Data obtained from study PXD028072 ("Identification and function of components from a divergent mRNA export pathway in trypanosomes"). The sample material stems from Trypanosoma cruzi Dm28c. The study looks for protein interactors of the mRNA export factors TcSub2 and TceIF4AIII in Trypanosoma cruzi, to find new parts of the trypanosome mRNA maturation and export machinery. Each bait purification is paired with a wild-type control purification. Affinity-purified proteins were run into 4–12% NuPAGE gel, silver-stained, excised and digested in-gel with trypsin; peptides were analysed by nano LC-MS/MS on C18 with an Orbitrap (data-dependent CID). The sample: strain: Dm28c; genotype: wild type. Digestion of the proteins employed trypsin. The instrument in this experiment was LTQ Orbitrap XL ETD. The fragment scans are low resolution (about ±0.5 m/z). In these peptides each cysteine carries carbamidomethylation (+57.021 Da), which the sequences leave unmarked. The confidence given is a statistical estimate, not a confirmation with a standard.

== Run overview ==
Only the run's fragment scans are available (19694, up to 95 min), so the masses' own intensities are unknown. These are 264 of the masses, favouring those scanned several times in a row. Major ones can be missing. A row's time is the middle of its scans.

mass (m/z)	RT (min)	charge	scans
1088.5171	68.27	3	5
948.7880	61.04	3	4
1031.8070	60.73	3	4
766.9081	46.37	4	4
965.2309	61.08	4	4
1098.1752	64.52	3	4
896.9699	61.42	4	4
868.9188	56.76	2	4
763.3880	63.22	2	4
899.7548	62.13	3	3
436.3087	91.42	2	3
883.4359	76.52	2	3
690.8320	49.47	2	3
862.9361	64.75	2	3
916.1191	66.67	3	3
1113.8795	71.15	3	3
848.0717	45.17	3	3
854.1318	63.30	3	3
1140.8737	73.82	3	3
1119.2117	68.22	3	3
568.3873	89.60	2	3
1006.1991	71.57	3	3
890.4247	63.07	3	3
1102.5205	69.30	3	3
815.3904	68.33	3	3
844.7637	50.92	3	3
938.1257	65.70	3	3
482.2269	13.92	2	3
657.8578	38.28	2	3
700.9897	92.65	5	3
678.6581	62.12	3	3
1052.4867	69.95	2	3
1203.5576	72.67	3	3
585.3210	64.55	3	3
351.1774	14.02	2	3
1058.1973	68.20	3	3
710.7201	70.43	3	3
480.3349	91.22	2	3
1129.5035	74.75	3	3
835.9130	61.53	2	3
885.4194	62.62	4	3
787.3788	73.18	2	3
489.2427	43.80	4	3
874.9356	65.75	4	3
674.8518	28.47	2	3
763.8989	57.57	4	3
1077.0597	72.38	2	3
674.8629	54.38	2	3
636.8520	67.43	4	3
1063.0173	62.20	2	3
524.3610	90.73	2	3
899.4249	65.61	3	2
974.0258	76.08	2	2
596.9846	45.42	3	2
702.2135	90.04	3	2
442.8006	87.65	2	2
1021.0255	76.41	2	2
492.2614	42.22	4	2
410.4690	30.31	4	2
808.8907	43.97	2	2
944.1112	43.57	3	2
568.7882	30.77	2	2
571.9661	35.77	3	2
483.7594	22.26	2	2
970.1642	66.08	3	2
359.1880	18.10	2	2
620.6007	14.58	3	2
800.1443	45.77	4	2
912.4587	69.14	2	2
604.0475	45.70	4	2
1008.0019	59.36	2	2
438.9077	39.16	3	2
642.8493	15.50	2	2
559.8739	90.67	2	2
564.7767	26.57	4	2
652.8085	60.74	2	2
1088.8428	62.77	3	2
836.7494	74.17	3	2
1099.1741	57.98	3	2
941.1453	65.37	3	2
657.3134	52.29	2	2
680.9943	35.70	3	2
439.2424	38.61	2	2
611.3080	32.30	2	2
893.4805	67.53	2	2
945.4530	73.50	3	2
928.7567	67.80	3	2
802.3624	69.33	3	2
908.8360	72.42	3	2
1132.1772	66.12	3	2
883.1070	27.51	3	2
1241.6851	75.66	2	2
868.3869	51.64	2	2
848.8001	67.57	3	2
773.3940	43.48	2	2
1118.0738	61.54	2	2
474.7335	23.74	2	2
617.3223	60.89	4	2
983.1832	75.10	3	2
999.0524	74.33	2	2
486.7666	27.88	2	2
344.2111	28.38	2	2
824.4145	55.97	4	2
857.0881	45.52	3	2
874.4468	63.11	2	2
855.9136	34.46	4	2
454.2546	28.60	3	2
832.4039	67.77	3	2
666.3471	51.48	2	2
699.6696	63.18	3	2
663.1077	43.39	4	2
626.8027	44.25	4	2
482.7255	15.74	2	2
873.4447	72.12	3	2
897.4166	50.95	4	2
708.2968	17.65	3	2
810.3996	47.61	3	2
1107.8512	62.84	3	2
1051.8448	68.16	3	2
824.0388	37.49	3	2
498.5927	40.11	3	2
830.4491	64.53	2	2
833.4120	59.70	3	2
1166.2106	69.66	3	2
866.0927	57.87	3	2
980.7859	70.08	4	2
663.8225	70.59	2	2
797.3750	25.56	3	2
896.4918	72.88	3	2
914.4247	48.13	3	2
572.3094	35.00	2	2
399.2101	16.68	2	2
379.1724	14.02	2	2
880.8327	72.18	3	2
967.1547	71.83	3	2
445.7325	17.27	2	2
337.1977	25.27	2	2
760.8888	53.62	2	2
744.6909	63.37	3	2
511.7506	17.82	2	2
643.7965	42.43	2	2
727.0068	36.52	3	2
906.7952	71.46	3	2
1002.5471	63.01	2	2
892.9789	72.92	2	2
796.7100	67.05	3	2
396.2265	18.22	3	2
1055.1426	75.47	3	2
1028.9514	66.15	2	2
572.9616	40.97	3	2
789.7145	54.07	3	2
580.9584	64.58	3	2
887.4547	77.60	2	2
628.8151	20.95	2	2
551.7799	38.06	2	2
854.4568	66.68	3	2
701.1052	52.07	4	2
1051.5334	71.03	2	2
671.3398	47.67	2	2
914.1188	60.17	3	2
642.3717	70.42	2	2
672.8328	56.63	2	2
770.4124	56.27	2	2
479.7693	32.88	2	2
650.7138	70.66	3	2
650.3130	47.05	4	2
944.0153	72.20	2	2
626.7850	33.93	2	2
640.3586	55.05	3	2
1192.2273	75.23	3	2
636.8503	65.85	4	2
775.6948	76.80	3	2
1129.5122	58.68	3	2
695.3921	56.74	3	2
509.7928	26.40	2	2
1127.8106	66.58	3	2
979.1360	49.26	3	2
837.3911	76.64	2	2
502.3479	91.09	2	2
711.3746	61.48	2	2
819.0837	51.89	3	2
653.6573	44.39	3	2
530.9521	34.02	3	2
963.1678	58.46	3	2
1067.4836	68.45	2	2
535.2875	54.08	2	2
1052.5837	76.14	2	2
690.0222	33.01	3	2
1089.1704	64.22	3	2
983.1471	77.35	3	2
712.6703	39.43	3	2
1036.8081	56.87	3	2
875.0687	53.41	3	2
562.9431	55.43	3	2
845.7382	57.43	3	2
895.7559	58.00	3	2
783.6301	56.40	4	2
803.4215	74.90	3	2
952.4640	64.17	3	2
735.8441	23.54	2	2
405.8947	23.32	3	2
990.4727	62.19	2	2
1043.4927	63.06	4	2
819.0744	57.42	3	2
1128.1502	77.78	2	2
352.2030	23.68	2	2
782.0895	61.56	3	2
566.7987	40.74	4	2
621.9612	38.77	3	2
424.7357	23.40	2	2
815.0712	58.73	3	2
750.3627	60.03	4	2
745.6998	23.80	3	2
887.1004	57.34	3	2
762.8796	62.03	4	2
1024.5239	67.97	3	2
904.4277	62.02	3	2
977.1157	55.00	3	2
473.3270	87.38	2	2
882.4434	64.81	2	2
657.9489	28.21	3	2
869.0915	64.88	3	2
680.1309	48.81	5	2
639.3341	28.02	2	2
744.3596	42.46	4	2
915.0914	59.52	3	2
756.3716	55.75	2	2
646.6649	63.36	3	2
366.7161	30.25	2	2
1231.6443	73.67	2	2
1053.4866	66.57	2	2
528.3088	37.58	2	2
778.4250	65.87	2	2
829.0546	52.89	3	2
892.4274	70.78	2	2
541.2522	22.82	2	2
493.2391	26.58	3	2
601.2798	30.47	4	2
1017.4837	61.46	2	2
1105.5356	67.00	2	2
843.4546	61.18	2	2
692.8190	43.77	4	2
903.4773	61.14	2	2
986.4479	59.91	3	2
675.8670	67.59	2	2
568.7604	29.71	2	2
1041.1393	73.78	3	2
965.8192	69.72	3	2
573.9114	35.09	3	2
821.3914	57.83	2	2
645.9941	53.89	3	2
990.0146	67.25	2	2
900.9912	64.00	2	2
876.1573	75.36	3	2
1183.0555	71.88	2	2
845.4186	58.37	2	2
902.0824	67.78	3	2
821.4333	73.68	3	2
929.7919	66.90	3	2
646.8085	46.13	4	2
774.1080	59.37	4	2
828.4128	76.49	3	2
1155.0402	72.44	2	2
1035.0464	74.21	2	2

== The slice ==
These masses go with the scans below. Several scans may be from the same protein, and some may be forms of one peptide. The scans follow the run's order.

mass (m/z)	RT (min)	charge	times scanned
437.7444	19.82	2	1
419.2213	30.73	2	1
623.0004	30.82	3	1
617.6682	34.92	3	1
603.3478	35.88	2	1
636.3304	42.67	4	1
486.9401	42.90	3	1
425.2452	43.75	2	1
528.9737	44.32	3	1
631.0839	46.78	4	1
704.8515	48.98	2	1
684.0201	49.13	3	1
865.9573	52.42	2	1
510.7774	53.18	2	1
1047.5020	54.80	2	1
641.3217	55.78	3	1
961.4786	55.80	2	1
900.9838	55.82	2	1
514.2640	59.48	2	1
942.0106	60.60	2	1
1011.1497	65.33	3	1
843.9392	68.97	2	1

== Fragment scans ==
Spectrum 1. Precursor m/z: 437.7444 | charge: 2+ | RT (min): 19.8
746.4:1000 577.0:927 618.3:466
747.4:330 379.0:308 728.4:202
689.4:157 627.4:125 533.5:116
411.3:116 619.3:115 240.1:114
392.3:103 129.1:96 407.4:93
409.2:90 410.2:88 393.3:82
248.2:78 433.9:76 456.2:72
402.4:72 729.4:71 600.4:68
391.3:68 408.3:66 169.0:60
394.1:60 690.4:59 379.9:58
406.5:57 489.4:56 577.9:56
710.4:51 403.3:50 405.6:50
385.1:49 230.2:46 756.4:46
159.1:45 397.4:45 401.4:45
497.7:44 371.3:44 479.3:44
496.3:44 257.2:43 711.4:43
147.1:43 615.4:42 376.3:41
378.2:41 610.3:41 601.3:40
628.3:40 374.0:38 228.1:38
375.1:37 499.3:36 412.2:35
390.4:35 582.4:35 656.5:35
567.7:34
Best candidate: KGAPAAMTK (secure, 99%)
Protein: Putative 60S ribosomal protein L23a (C4B63_30g190, A0A2V2VER9)
Matched peaks:
- 147.1: y1
- 248.2: y2
- 379.0: y3
- 618.3: y6
- 689.4: y7
- 746.4: y8
- 257.2: b3
- 496.3: b6
- 627.4: b7
- 728.4: b8
- 129.1: y1-H2O
- 230.2: y2-H2O
- 600.4: y6-H2O
- 169.0: b2-NH3
- 240.1: b3-NH3
- 407.4: b5-H2O
- 479.3: b6-NH3
- 610.3: b7-NH3
- 710.4: b8-H2O
- 379.9: y3 13C
- 619.3: y6 13C
- 628.3: b7 13C
- 690.4: y7 13C
- 747.4: y8 13C

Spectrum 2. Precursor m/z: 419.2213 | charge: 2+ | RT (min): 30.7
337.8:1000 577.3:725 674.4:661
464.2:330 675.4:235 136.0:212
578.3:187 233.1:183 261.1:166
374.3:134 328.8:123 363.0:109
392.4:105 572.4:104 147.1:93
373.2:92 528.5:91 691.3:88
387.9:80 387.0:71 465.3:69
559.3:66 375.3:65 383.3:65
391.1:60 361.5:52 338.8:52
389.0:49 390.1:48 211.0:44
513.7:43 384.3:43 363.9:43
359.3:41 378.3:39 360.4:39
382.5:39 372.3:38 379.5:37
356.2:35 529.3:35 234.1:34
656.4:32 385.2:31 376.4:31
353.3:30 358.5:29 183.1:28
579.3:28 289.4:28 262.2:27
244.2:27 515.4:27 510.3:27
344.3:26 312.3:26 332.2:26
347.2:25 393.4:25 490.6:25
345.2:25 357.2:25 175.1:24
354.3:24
Best candidate: YPLTTDK (secure, 99%)
Protein: Putative 60S ribosomal protein L23a (C4B63_30g190, A0A2V2VER9)
Matched peaks:
- 147.1: y1
- 262.2: y2
- 464.2: y4
- 577.3: y5
- 674.4: y6
- 337.8: y6++
- 261.1: b2
- 374.3: b3
- 691.3: b6
- 656.4: y6-H2O
- 328.8: y6-H2O++
- 356.2: b3-H2O
- 233.1: a2
- 465.3: y4 13C
- 578.3: y5 13C
- 675.4: y6 13C

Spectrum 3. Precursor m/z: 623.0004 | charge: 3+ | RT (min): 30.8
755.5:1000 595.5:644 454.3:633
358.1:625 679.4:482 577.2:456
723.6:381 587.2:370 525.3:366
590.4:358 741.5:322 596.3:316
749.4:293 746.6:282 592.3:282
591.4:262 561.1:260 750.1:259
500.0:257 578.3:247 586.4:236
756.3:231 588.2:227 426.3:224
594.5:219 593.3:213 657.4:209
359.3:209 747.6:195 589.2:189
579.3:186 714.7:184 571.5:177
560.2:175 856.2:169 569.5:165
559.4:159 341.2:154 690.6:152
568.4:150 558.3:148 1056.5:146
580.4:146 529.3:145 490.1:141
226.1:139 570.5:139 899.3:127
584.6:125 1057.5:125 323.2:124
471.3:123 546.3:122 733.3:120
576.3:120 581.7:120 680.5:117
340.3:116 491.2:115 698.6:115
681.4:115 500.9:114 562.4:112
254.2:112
Best candidate: RPSIPKPSNNM[Oxidation]SAIPNK (secure, 99%)
Protein: Putative 60S ribosomal protein L23a (C4B63_30g190, A0A2V2VER9)
Matched peaks:
- 358.1: y3
- 471.3: y4
- 856.2: y16++
- 254.2: b2
- 341.2: b3
- 454.3: b4
- 679.4: b6
- 755.5: b14++
- 323.2: b3-H2O
- 226.1: a2
- 340.3: b6++ or y3-H2O
- 546.3: y10++ or b10++
- 359.3: y3 13C
- 680.5: b6 13C

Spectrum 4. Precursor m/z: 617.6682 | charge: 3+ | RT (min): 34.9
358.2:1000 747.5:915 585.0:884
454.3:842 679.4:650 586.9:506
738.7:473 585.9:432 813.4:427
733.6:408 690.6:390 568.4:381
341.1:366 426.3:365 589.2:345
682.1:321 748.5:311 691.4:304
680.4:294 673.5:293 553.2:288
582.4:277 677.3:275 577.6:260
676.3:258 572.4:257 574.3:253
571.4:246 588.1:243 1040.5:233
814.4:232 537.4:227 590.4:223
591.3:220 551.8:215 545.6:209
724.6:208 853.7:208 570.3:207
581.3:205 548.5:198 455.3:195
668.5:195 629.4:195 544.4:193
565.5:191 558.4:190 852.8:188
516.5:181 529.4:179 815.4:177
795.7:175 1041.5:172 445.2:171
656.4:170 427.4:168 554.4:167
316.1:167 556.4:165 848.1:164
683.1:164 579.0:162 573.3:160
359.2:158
Compared with scan 3, this peptide measures about 16.00 Da lighter. Shared peaks include that scan's b3, b4, b6 and y3. Moved by the same mass, divided by the ion's charge: that scan's b14++ to 747.5, y16++ to 848.1.
Best candidate: RPSIPKPSNNMSAIPNK (secure, 99%)
Protein: Putative 60S ribosomal protein L23a (C4B63_30g190, A0A2V2VER9)
Matched peaks:
- 358.2: y3
- 629.4: y6
- 586.9: y11++
- 848.1: y16++
- 341.1: b3
- 454.3: b4
- 679.4: b6
- 747.5: b14++
- 682.1: b13-H2O++
- 690.6: b13++ or y13-H2O++
- 359.2: y3 13C
- 455.3: b4 13C
- 680.4: b6 13C

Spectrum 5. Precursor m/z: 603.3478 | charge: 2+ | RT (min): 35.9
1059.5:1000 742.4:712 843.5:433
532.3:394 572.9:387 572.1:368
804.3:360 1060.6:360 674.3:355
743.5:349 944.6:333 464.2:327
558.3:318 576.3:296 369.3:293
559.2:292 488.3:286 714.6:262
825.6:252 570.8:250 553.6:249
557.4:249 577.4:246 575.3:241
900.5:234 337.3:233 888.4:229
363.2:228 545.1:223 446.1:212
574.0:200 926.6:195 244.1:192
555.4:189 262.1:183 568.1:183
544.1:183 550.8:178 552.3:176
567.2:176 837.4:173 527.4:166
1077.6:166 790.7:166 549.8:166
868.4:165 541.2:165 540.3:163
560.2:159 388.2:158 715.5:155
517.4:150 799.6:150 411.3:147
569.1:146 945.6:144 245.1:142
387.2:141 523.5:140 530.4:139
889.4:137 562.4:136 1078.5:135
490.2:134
Compared with scan 2, this peptide measures about 368.25 Da heavier. Shared peaks include scan 2's y2, y4 and y6. Moved by the same mass: that scan's b3 to 742.4 (b6 here), b6 to 1059.5 (b9 here).
Best candidate: VIRYPLTTDK (secure, 99%)
Protein: Putative 60S ribosomal protein L23a (C4B63_30g190, A0A2V2VER9)
Matched peaks:
- 262.1: y2
- 363.2: y3
- 464.2: y4
- 674.3: y6
- 837.4: y7
- 369.3: b3
- 532.3: b4
- 742.4: b6
- 843.5: b7
- 944.6: b8
- 1059.5: b9
- 244.1: y2-H2O
- 825.6: b7-H2O
- 926.6: b8-H2O
- 743.5: b6 13C
- 945.6: b8 13C
- 1060.6: b9 13C

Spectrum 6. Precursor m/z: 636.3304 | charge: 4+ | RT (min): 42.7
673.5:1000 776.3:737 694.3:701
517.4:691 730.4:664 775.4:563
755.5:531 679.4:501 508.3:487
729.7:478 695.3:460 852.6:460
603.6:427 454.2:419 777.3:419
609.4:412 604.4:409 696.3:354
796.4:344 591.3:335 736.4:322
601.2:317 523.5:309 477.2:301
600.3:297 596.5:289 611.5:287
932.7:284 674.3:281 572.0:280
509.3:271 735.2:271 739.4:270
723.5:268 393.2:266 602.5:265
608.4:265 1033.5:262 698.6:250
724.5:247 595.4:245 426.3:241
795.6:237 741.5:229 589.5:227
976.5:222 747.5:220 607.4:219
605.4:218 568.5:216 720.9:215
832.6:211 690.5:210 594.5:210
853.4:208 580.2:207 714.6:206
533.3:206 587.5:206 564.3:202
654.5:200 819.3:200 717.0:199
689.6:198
Relative to scan 3, the neutral mass is about 675.31 Da heavier. Shared peaks include scan 3's b4, b6 and b14++. Moved by the same mass: that scan's y3 to 1033.5 (y8 here).
Best candidate: RPSIPKPSNNM[Oxidation]SAIPNKWDAFR (secure, 99%)
Protein: Putative 60S ribosomal protein L23a (C4B63_30g190, A0A2V2VER9)
Matched peaks:
- 393.2: y3
- 508.3: y4
- 694.3: y5
- 1033.5: y8
- 517.4: y8++
- 932.7: y16++
- 796.4: y21+++
- 454.2: b4
- 679.4: b6
- 776.3: b7
- 755.5: b14++
- 533.3: b5-H2O
- 654.5: b12-H2O++
- 426.3: a4
- 777.3: b7 13C

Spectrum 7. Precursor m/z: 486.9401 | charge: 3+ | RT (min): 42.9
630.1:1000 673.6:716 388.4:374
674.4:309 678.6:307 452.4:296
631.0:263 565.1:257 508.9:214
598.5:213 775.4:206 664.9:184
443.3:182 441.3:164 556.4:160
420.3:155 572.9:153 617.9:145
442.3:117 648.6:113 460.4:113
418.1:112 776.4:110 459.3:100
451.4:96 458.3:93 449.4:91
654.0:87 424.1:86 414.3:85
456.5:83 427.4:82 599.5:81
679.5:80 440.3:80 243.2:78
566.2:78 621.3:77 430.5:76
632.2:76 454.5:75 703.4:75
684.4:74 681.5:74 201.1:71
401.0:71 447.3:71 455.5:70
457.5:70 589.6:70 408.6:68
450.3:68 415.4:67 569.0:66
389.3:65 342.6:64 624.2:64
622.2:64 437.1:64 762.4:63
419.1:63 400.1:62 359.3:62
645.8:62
Best candidate: LSNQLKPLFNER (secure, 99%)
Protein: Glucose-6-phosphate 1-dehydrogenase (G6PDH1, Q1WBU6)
Matched peaks:
- 418.1: y3
- 678.6: y5
- 775.4: y6
- 388.4: y6++
- 452.4: y7++
- 508.9: y8++
- 572.9: y9++
- 630.1: y10++
- 673.6: y11++
- 201.1: b2
- 443.3: b4
- 556.4: b5
- 684.4: b6
- 679.5: y5 13C
- 776.4: y6 13C

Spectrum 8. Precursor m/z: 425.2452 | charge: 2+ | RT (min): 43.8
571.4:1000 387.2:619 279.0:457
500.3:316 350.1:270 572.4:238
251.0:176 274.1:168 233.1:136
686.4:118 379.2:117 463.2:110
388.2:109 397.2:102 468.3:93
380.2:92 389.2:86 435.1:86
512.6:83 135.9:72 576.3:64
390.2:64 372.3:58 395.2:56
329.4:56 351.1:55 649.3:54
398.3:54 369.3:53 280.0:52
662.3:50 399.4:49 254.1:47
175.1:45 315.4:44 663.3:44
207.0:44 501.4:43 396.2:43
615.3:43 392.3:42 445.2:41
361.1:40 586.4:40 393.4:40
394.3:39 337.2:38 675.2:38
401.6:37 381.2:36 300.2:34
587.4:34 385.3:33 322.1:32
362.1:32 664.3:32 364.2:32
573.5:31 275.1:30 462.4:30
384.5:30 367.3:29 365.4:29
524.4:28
Best candidate: YDALLVR (secure, 99%)
Protein: Uncharacterized protein (TCDM_07998, V5B8V4)
Matched peaks:
- 175.1: y1
- 274.1: y2
- 387.2: y3
- 500.3: y4
- 571.4: y5
- 686.4: y6
- 279.0: b2
- 350.1: b3
- 463.2: b4
- 576.3: b5
- 675.2: b6
- 445.2: b4-H2O
- 251.0: a2
- 322.1: a3
- 435.1: a4
- 351.1: b3 13C
- 388.2: y3 13C
- 501.4: y4 13C
- 572.4: y5 13C

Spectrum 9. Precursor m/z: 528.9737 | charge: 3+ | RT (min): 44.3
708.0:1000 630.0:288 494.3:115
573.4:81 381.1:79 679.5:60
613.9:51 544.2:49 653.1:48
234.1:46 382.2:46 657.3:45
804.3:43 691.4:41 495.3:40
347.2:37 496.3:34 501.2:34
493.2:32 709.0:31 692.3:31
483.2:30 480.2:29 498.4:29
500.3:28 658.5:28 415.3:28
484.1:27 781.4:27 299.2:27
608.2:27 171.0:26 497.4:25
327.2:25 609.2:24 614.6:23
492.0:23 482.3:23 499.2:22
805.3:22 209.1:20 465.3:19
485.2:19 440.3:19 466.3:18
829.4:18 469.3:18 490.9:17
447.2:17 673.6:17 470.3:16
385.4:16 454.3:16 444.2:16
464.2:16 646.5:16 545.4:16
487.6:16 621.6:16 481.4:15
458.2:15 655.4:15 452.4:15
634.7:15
Best candidate: unidentified

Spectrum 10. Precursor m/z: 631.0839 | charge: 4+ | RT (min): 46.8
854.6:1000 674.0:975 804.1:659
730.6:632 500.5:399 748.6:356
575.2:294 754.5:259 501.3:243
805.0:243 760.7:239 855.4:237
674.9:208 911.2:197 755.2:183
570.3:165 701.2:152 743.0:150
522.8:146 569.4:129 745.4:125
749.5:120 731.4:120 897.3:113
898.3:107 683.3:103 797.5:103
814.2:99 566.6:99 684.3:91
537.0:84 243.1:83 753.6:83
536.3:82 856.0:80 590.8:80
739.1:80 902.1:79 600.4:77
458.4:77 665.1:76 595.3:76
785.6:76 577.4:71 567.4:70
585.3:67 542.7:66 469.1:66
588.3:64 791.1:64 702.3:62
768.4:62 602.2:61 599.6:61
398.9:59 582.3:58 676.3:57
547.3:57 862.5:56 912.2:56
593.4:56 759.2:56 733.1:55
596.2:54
Best candidate: IEENNTLTFIVDSNANKTEIKK (probable, 90%)
Protein: Putative 60S ribosomal protein L23a (C4B63_30g190, A0A2V2VER9)
Matched peaks:
- 674.0: y12++
- 730.6: y13++
- 804.1: y14++
- 854.6: y15++
- 570.3: y15+++
- 911.2: y16++
- 760.7: y20+++
- 243.1: b2
- 701.2: b6
- 814.2: b7
- 739.1: b13++
- 582.3: b5-H2O
- 683.3: b6-H2O
- 797.5: b7-NH3 or y21-H2O+++
- 702.3: b6 13C

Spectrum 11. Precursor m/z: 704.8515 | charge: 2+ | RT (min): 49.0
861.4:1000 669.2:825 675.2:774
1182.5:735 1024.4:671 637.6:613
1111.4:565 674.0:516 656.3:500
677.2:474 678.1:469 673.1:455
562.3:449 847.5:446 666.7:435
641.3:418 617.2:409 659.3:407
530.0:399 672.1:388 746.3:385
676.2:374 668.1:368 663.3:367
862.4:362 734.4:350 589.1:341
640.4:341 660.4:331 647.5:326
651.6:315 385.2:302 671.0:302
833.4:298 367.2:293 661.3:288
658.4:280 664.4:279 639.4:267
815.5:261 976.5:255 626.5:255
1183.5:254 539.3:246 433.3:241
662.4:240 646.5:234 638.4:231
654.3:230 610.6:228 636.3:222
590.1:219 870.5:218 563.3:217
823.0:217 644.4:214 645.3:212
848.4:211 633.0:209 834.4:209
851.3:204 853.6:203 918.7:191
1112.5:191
Best candidate: [Delta:H(2)C(2)]-LSASYDALETANK (favoured, 75%)
Protein: Putative 60S ribosomal protein L23a (C4B63_30g190, A0A2V2VER9), if the peptide is right
Matched peaks:
- 433.3: y4
- 562.3: y5
- 675.2: y6
- 746.3: y7
- 861.4: y8
- 1024.4: y9
- 1111.4: y10
- 1182.5: y11
- 385.2: b4
- 663.3: b6
- 734.4: b7
- 847.5: b8
- 976.5: b9
- 658.4: y6-NH3
- 367.2: b4-H2O
- 563.3: y5 13C
- 676.2: y6 13C
- 848.4: b8 13C
- 862.4: y8 13C
- 1112.5: y10 13C
- 1183.5: y11 13C

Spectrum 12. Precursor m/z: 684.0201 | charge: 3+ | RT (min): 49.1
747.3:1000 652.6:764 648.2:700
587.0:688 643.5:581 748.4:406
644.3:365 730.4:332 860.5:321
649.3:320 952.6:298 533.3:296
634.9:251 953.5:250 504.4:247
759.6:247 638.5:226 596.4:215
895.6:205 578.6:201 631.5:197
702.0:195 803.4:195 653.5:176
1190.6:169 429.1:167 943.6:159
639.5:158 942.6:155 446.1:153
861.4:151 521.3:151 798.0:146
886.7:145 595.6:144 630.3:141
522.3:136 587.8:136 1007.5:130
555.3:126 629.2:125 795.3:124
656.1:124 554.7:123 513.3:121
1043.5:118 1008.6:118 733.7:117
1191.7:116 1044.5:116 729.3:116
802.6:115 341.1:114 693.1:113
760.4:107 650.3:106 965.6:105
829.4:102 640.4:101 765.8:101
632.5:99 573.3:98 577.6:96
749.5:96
Best candidate: KIEENNTLTFIVDSNANK (secure, 99%)
Protein: Putative 60S ribosomal protein L23a (C4B63_30g190, A0A2V2VER9)
Matched peaks:
- 446.1: y4
- 533.3: y5
- 648.2: y6
- 747.3: y7
- 860.5: y8
- 1007.5: y9
- 504.4: y9++
- 554.7: y10++
- 829.4: b7
- 1043.5: b9
- 1190.6: b10
- 652.6: b11++
- 702.0: b12++
- 759.6: b13++
- 803.4: b14++
- 895.6: b16++
- 630.3: y6-H2O
- 729.3: y7-H2O
- 587.0: b10-H2O++
- 643.5: b11-H2O++
- 943.6: b17-H2O++
- 952.6: b17++ or y17-H2O++
- 649.3: y6 13C
- 748.4: y7 13C
- 861.4: y8 13C
- 1191.7: b10 13C

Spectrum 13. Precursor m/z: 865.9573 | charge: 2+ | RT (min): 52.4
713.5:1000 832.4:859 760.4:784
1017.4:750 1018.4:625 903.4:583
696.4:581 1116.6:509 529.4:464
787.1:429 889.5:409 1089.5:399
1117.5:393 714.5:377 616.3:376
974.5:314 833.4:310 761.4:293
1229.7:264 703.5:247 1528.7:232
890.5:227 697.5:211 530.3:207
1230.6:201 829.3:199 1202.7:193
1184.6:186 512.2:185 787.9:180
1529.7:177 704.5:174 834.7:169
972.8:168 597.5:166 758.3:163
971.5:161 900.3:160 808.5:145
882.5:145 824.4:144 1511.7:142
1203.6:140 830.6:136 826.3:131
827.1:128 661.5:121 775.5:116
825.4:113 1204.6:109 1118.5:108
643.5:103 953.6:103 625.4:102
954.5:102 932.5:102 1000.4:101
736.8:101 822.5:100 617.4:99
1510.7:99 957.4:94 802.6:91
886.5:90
Best candidate: GTFPVLVQEGSSPASVR (secure, 99%)
Protein: Uncharacterized protein (TCDM_07998, V5B8V4)
Matched peaks:
- 529.4: y5
- 616.3: y6
- 703.5: y7
- 760.4: y8
- 889.5: y9
- 1017.4: y10
- 1116.6: y11
- 1229.7: y12
- 713.5: y14++
- 787.1: y15++
- 971.5: b9
- 1202.7: b12
- 512.2: y5-NH3
- 597.5: b6-H2O
- 696.4: b7-H2O
- 824.4: b8-H2O
- 953.6: b9-H2O
- 1184.6: b12-H2O
- 530.3: y5 13C
- 617.4: y6 13C
- 697.5: b7-H2O 13C
- 761.4: y8 13C
- 890.5: y9 13C
- 1117.5: y11 13C
- 1203.6: b12 13C
- 1230.6: y12 13C

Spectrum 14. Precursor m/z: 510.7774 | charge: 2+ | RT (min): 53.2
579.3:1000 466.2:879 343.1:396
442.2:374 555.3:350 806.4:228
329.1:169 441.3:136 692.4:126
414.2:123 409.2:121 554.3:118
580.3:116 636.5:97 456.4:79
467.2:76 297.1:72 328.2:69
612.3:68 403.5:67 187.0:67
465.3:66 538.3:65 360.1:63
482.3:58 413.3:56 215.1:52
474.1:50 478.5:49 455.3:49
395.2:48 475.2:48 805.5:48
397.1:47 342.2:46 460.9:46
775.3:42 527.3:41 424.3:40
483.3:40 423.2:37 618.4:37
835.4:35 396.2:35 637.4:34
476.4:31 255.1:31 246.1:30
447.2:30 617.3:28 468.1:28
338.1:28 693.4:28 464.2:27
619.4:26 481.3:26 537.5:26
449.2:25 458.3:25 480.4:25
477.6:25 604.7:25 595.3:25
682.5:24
Best candidate: DVNILGYAR (secure, 99%)
Protein: Glucose-6-phosphate 1-dehydrogenase (G6PDH1, Q1WBU6)
Matched peaks:
- 246.1: y2
- 409.2: y3
- 466.2: y4
- 579.3: y5
- 692.4: y6
- 806.4: y7
- 215.1: b2
- 329.1: b3
- 442.2: b4
- 555.3: b5
- 612.3: b6
- 775.3: b7
- 449.2: y4-NH3
- 424.3: b4-H2O
- 538.3: b5-NH3
- 595.3: b6-NH3
- 187.0: a2
- 414.2: a4
- 527.3: a5
- 467.2: y4 13C
- 580.3: y5 13C
- 693.4: y6 13C

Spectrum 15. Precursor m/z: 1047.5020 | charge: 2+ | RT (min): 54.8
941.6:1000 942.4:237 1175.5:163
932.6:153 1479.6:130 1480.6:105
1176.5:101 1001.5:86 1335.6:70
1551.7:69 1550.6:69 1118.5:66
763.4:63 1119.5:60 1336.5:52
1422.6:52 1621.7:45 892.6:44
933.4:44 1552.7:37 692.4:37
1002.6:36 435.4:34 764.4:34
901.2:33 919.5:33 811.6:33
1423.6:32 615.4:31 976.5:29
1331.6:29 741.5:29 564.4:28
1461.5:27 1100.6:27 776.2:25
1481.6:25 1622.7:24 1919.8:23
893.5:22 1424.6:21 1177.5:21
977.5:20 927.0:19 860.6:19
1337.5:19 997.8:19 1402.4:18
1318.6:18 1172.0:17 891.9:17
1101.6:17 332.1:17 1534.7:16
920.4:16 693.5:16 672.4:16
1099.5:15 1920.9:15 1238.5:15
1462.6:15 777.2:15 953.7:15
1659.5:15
Best candidate: VLPYAAGSCGPEEAQEFIR (secure, 99%)
Protein: Glucose-6-phosphate 1-dehydrogenase (G6PDH1, Q1WBU6)
Matched peaks:
- 435.4: y3
- 564.4: y4
- 692.4: y5
- 763.4: y6
- 892.6: y7
- 1118.5: y9
- 1175.5: y10
- 1335.6: y11
- 1422.6: y12
- 1479.6: y13
- 1550.6: y14
- 1621.7: y15
- 811.6: y15++
- 941.6: y17++
- 615.4: b6
- 919.5: b9
- 976.5: b10
- 1331.6: b13
- 1919.8: b18
- 1100.6: y9-H2O
- 1461.5: y13-H2O
- 932.6: y17-H2O++
- 741.5: b8-H2O
- 693.5: y5 13C
- 764.4: y6 13C
- 893.5: y7 13C
- 920.4: b9 13C
- 977.5: b10 13C
- 1101.6: y9-H2O 13C
- 1176.5: y10 13C
- 1336.5: y11 13C
- 1423.6: y12 13C
- 1480.6: y13 13C
- 1551.7: y14 13C
- 1622.7: y15 13C
- 1920.9: b18 13C

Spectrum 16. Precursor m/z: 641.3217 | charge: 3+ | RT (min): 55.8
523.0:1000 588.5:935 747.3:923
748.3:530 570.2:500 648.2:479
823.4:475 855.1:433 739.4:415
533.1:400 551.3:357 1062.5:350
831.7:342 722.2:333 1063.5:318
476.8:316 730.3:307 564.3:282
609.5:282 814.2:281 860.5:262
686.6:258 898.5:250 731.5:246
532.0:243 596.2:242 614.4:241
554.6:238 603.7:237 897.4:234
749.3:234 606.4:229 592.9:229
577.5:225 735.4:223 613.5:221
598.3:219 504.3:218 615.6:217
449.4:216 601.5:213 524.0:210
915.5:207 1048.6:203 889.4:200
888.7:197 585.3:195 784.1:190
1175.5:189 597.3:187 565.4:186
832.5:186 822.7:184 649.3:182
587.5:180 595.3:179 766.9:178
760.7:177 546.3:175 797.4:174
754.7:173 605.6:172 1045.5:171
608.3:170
Compared with scan 12, the neutral mass is about 128.10 Da lighter. Shared peaks include scan 12's y5, y6, y7, y8 and y9++. Moved by the same mass, divided by the ion's charge: scan 12's b9 to 915.5 (b8 here), b10 to 1062.5 (b9 here), b11++ to 588.5 (b10++ here), b16++ to 831.7 (b15++ here).
Best candidate: IEENNTLTFIVDSNANK (probable, 90%)
Protein: Putative 60S ribosomal protein L23a (C4B63_30g190, A0A2V2VER9)
Matched peaks:
- 533.1: y5
- 648.2: y6
- 747.3: y7
- 860.5: y8
- 504.3: y9++
- 814.2: b7
- 915.5: b8
- 1062.5: b9
- 532.0: b9++
- 1175.5: b10
- 588.5: b10++
- 831.7: b15++
- 888.7: b16++
- 797.4: b7-NH3
- 523.0: b9-H2O++
- 649.3: y6 13C
- 748.3: y7 13C

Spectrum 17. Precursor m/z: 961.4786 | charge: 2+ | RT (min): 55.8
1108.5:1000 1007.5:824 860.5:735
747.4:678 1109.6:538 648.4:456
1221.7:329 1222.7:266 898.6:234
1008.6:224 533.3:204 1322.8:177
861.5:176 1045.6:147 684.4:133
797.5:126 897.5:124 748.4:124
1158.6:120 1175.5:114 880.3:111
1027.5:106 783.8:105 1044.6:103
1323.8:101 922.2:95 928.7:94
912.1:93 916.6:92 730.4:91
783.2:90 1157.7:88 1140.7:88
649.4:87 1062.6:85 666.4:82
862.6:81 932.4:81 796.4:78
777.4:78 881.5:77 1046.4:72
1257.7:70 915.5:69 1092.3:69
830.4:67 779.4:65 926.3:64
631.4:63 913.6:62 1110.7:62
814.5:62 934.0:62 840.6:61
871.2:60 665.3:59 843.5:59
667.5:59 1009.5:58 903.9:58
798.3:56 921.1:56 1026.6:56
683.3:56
The same neutral mass as scan 16, in a different charge state and at about the same time. The peaks in common include scan 16's b7, b8, b9, b10, y5, y6, y7 and y8.
Best candidate: IEENNTLTFIVDSNANK (secure, 99%)
Protein: Putative 60S ribosomal protein L23a (C4B63_30g190, A0A2V2VER9)
Matched peaks:
- 533.3: y5
- 648.4: y6
- 747.4: y7
- 860.5: y8
- 1007.5: y9
- 1108.5: y10
- 1221.7: y11
- 1322.8: y12
- 840.6: y15++
- 814.5: b7
- 915.5: b8
- 1062.6: b9
- 1175.5: b10
- 730.4: y7-NH3
- 843.5: y8-NH3
- 683.3: b6-H2O
- 684.4: b6-NH3
- 796.4: b7-H2O
- 797.5: b7-NH3
- 897.5: b8-H2O
- 1044.6: b9-H2O
- 1045.6: b9-NH3
- 1157.7: b10-H2O
- 1158.6: b10-NH3
- 1257.7: b11-NH3
- 649.4: y6 13C
- 748.4: y7 13C
- 798.3: b7-NH3 13C
- 861.5: y8 13C
- 1008.6: y9 13C
- 1046.4: b9-NH3 13C
- 1109.6: y10 13C
- 1222.7: y11 13C
- 1323.8: y12 13C

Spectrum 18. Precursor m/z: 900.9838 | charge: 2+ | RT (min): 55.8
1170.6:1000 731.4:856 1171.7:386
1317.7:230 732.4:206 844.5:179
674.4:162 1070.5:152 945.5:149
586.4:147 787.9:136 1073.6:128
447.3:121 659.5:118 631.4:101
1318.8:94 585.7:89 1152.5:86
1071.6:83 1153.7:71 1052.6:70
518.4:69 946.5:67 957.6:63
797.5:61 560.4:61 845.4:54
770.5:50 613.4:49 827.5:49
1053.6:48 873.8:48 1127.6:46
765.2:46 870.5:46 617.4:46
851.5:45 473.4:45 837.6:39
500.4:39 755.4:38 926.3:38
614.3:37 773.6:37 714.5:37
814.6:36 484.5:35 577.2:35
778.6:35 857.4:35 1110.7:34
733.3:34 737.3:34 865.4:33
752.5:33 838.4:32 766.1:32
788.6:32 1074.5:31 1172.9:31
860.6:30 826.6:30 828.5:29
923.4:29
Best candidate: LLAGEFPQTIGGGIGQSR (secure, 99%)
Protein: Asparagine synthetase a (TCDM_01307, V5BZ97)
Matched peaks:
- 447.3: y4
- 560.4: y5
- 617.4: y6
- 674.4: y7
- 731.4: y8
- 844.5: y9
- 945.5: y10
- 473.4: y10++
- 1073.6: y11
- 1170.6: y12
- 585.7: y12++
- 1317.7: y13
- 659.5: y13++
- 752.5: y15++
- 787.9: y16++
- 631.4: b6
- 957.6: b9
- 1070.5: b10
- 1127.6: b11
- 714.5: y8-NH3
- 827.5: y9-NH3
- 1152.5: y12-H2O
- 613.4: b6-H2O
- 1052.6: b10-H2O
- 732.4: y8 13C
- 845.4: y9 13C
- 946.5: y10 13C
- 1071.6: b10 13C
- 1074.5: y11 13C
- 1153.7: y12-H2O 13C
- 1171.7: y12 13C
- 1318.8: y13 13C

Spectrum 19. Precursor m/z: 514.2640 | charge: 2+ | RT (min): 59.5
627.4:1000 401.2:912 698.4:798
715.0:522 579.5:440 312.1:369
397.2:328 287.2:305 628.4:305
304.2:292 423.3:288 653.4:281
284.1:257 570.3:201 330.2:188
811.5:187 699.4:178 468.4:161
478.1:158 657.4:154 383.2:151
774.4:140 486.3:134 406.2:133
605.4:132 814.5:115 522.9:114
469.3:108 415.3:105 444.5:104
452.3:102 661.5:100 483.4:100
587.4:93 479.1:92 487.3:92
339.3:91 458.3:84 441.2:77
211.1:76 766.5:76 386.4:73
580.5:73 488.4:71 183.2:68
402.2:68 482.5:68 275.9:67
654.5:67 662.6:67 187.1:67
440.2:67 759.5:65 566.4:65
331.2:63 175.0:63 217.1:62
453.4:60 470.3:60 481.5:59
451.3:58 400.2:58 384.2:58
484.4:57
Best candidate: DTLAGFFTR (secure, 99%)
Protein: Glucose-6-phosphate 1-dehydrogenase (G6PDH1, Q1WBU6)
Matched peaks:
- 175.0: y1
- 423.3: y3
- 570.3: y4
- 627.4: y5
- 698.4: y6
- 811.5: y7
- 217.1: b2
- 330.2: b3
- 401.2: b4
- 458.3: b5
- 605.4: b6
- 312.1: b3-H2O
- 383.2: b4-H2O
- 440.2: b5-H2O
- 406.2: y7++ or y3-NH3
- 402.2: b4 13C
- 628.4: y5 13C
- 699.4: y6 13C

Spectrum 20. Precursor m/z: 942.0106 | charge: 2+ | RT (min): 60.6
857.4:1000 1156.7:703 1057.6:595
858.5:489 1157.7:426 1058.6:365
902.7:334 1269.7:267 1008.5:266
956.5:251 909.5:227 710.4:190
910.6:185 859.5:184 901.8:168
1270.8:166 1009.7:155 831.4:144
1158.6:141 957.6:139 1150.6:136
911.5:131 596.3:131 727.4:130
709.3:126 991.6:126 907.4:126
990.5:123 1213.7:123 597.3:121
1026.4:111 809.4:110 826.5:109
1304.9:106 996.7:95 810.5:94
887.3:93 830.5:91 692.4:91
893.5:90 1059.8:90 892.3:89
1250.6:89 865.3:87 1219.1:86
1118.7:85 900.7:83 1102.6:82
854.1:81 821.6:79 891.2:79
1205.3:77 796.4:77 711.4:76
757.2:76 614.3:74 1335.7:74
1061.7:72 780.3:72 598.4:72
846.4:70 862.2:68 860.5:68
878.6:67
Best candidate: ENGEALIVTVPLVQSGEK (probable, 90%)
Protein: Uncharacterized protein (TCDM_07998, V5B8V4)
Matched peaks:
- 857.4: y8
- 956.5: y9
- 1057.6: y10
- 1156.7: y11
- 1269.7: y12
- 614.3: b6
- 826.5: b8
- 1026.4: b10
- 1335.7: b13
- 596.3: b6-H2O
- 709.3: b7-H2O
- 710.4: b7-NH3
- 809.4: b8-NH3
- 909.5: b9-H2O
- 1008.5: b10-H2O
- 727.4: b7 or y14++
- 711.4: b7-NH3 13C
- 858.5: y8 13C
- 957.6: y9 13C
- 1009.7: b10-H2O 13C
- 1058.6: y10 13C
- 1157.7: y11 13C
- 1270.8: y12 13C

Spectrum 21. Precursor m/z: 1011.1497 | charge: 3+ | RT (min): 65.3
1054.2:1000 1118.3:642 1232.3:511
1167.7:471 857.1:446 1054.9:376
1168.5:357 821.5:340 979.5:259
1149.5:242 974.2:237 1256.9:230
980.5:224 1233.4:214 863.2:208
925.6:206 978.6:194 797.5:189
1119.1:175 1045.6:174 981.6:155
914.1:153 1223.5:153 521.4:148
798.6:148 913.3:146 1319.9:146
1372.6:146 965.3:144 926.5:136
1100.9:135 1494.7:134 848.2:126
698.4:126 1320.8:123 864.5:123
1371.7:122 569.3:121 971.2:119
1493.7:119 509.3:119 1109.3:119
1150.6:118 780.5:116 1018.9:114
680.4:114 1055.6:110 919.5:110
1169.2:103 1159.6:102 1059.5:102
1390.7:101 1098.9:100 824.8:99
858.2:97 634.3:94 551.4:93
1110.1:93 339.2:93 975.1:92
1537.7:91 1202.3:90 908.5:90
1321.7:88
Best candidate: ELNLVEVQAPLLACCGDGTQDNLSGTEK (probable, 90%)
Protein: Asparagine synthetase a (TCDM_01307, V5BZ97)
Matched peaks:
- 521.4: y5
- 634.3: y6
- 863.2: y8
- 1149.5: y11
- 821.5: y15++
- 857.1: y16++
- 913.3: y17++
- 1018.9: y19++
- 1054.2: y20++
- 1118.3: y21++
- 1167.7: y22++
- 1232.3: y23++
- 569.3: b5
- 698.4: b6
- 797.5: b7
- 925.6: b8
- 1319.9: b12
- 1390.7: b13
- 339.2: b3-H2O
- 551.4: b5-H2O
- 680.4: b6-H2O
- 780.5: b7-NH3
- 908.5: b8-NH3
- 978.6: b9-H2O
- 979.5: b9-NH3
- 926.5: b8 13C
- 1150.6: y11 13C
- 1320.8: b12 13C

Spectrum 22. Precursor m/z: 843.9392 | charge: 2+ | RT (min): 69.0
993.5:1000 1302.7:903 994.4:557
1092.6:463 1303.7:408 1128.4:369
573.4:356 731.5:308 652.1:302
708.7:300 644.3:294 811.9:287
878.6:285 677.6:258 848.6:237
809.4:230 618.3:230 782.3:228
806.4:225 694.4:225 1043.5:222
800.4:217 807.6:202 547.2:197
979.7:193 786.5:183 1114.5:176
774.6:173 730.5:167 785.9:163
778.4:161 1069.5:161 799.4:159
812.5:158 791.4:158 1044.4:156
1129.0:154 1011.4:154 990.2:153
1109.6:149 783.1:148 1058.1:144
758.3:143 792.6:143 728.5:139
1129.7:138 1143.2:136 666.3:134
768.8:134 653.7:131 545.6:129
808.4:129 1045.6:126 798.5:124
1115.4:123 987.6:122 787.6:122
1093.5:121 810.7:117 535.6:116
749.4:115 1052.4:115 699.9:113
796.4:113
Best candidate: GNVNPLVDFLADDAVK (secure, 99%)
Protein: Putative calpain-like cysteine peptidase (C3747_9g255, A0A2V2XLI0)
Matched peaks:
- 547.2: y5
- 618.3: y6
- 731.5: y7
- 878.6: y8
- 993.5: y9
- 1092.6: y10
- 1302.7: y12
- 652.1: y12++
- 708.7: y13++
- 694.4: b7
- 809.4: b8
- 1069.5: b10
- 791.4: b8-H2O
- 666.3: a7
- 994.4: y9 13C
- 1093.5: y10 13C
- 1303.7: y12 13C

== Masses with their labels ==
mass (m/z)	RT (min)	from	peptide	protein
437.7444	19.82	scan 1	KGAPAAMTK	Putative 60S ribosomal protein L23a (A0A2V2VER9)
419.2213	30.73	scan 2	YPLTTDK	Putative 60S ribosomal protein L23a (A0A2V2VER9)
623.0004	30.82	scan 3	RPSIPKPSNNM[Oxidation]SAIPNK	Putative 60S ribosomal protein L23a (A0A2V2VER9)
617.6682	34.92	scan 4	RPSIPKPSNNMSAIPNK	Putative 60S ribosomal protein L23a (A0A2V2VER9)
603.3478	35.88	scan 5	VIRYPLTTDK	Putative 60S ribosomal protein L23a (A0A2V2VER9)
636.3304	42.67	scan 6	RPSIPKPSNNM[Oxidation]SAIPNKWDAFR	Putative 60S ribosomal protein L23a (A0A2V2VER9)
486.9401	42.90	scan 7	LSNQLKPLFNER	G6PDH1
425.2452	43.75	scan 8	YDALLVR	Uncharacterized protein (V5B8V4)
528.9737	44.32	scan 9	no label	-
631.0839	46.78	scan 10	IEENNTLTFIVDSNANKTEIKK	Putative 60S ribosomal protein L23a (A0A2V2VER9)
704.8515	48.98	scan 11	[Delta:H(2)C(2)]-LSASYDALETANK (uncertain)	Putative 60S ribosomal protein L23a (A0A2V2VER9), if the peptide is right
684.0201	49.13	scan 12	KIEENNTLTFIVDSNANK	Putative 60S ribosomal protein L23a (A0A2V2VER9)
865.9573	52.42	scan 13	GTFPVLVQEGSSPASVR	Uncharacterized protein (V5B8V4)
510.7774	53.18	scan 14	DVNILGYAR	G6PDH1
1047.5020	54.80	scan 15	VLPYAAGSCGPEEAQEFIR	G6PDH1
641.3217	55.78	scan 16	IEENNTLTFIVDSNANK	Putative 60S ribosomal protein L23a (A0A2V2VER9)
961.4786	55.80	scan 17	IEENNTLTFIVDSNANK	Putative 60S ribosomal protein L23a (A0A2V2VER9)
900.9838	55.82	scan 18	LLAGEFPQTIGGGIGQSR	Asparagine synthetase a (V5BZ97)
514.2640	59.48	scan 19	DTLAGFFTR	G6PDH1
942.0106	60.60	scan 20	ENGEALIVTVPLVQSGEK	Uncharacterized protein (V5B8V4)
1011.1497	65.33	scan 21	ELNLVEVQAPLLACCGDGTQDNLSGTEK	Asparagine synthetase a (V5BZ97)
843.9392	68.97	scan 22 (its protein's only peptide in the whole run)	GNVNPLVDFLADDAVK	Putative calpain-like cysteine peptidase (A0A2V2XLI0) (rests on one peptide)

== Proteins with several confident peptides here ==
- Scans 1, 2, 3, 4, 5, 6, 10, 12, 16 and 17: 8 peptides of Putative 60S ribosomal protein L23a (C4B63_30g190, A0A2V2VER9). These scans cover residues 67-75, 98-129 and 133-155 of its 200 residues. Scan 11 may belong here too.
- Scans 7, 14, 15 and 19: 4 peptides of Glucose-6-phosphate 1-dehydrogenase (G6PDH1, Q1WBU6). These scans cover residues 101-109, 121-129, 229-240 and 520-538 of its 555 residues.
- Scans 8, 13 and 20: 3 peptides of Uncharacterized protein (TCDM_07998, V5B8V4). These scans cover residues 120-136, 142-159 and 225-231 of its 519 residues.
- Scans 18 and 21: 2 peptides of Asparagine synthetase a (TCDM_01307, V5BZ97). These scans cover residues 30-57 and 301-318 of its 348 residues.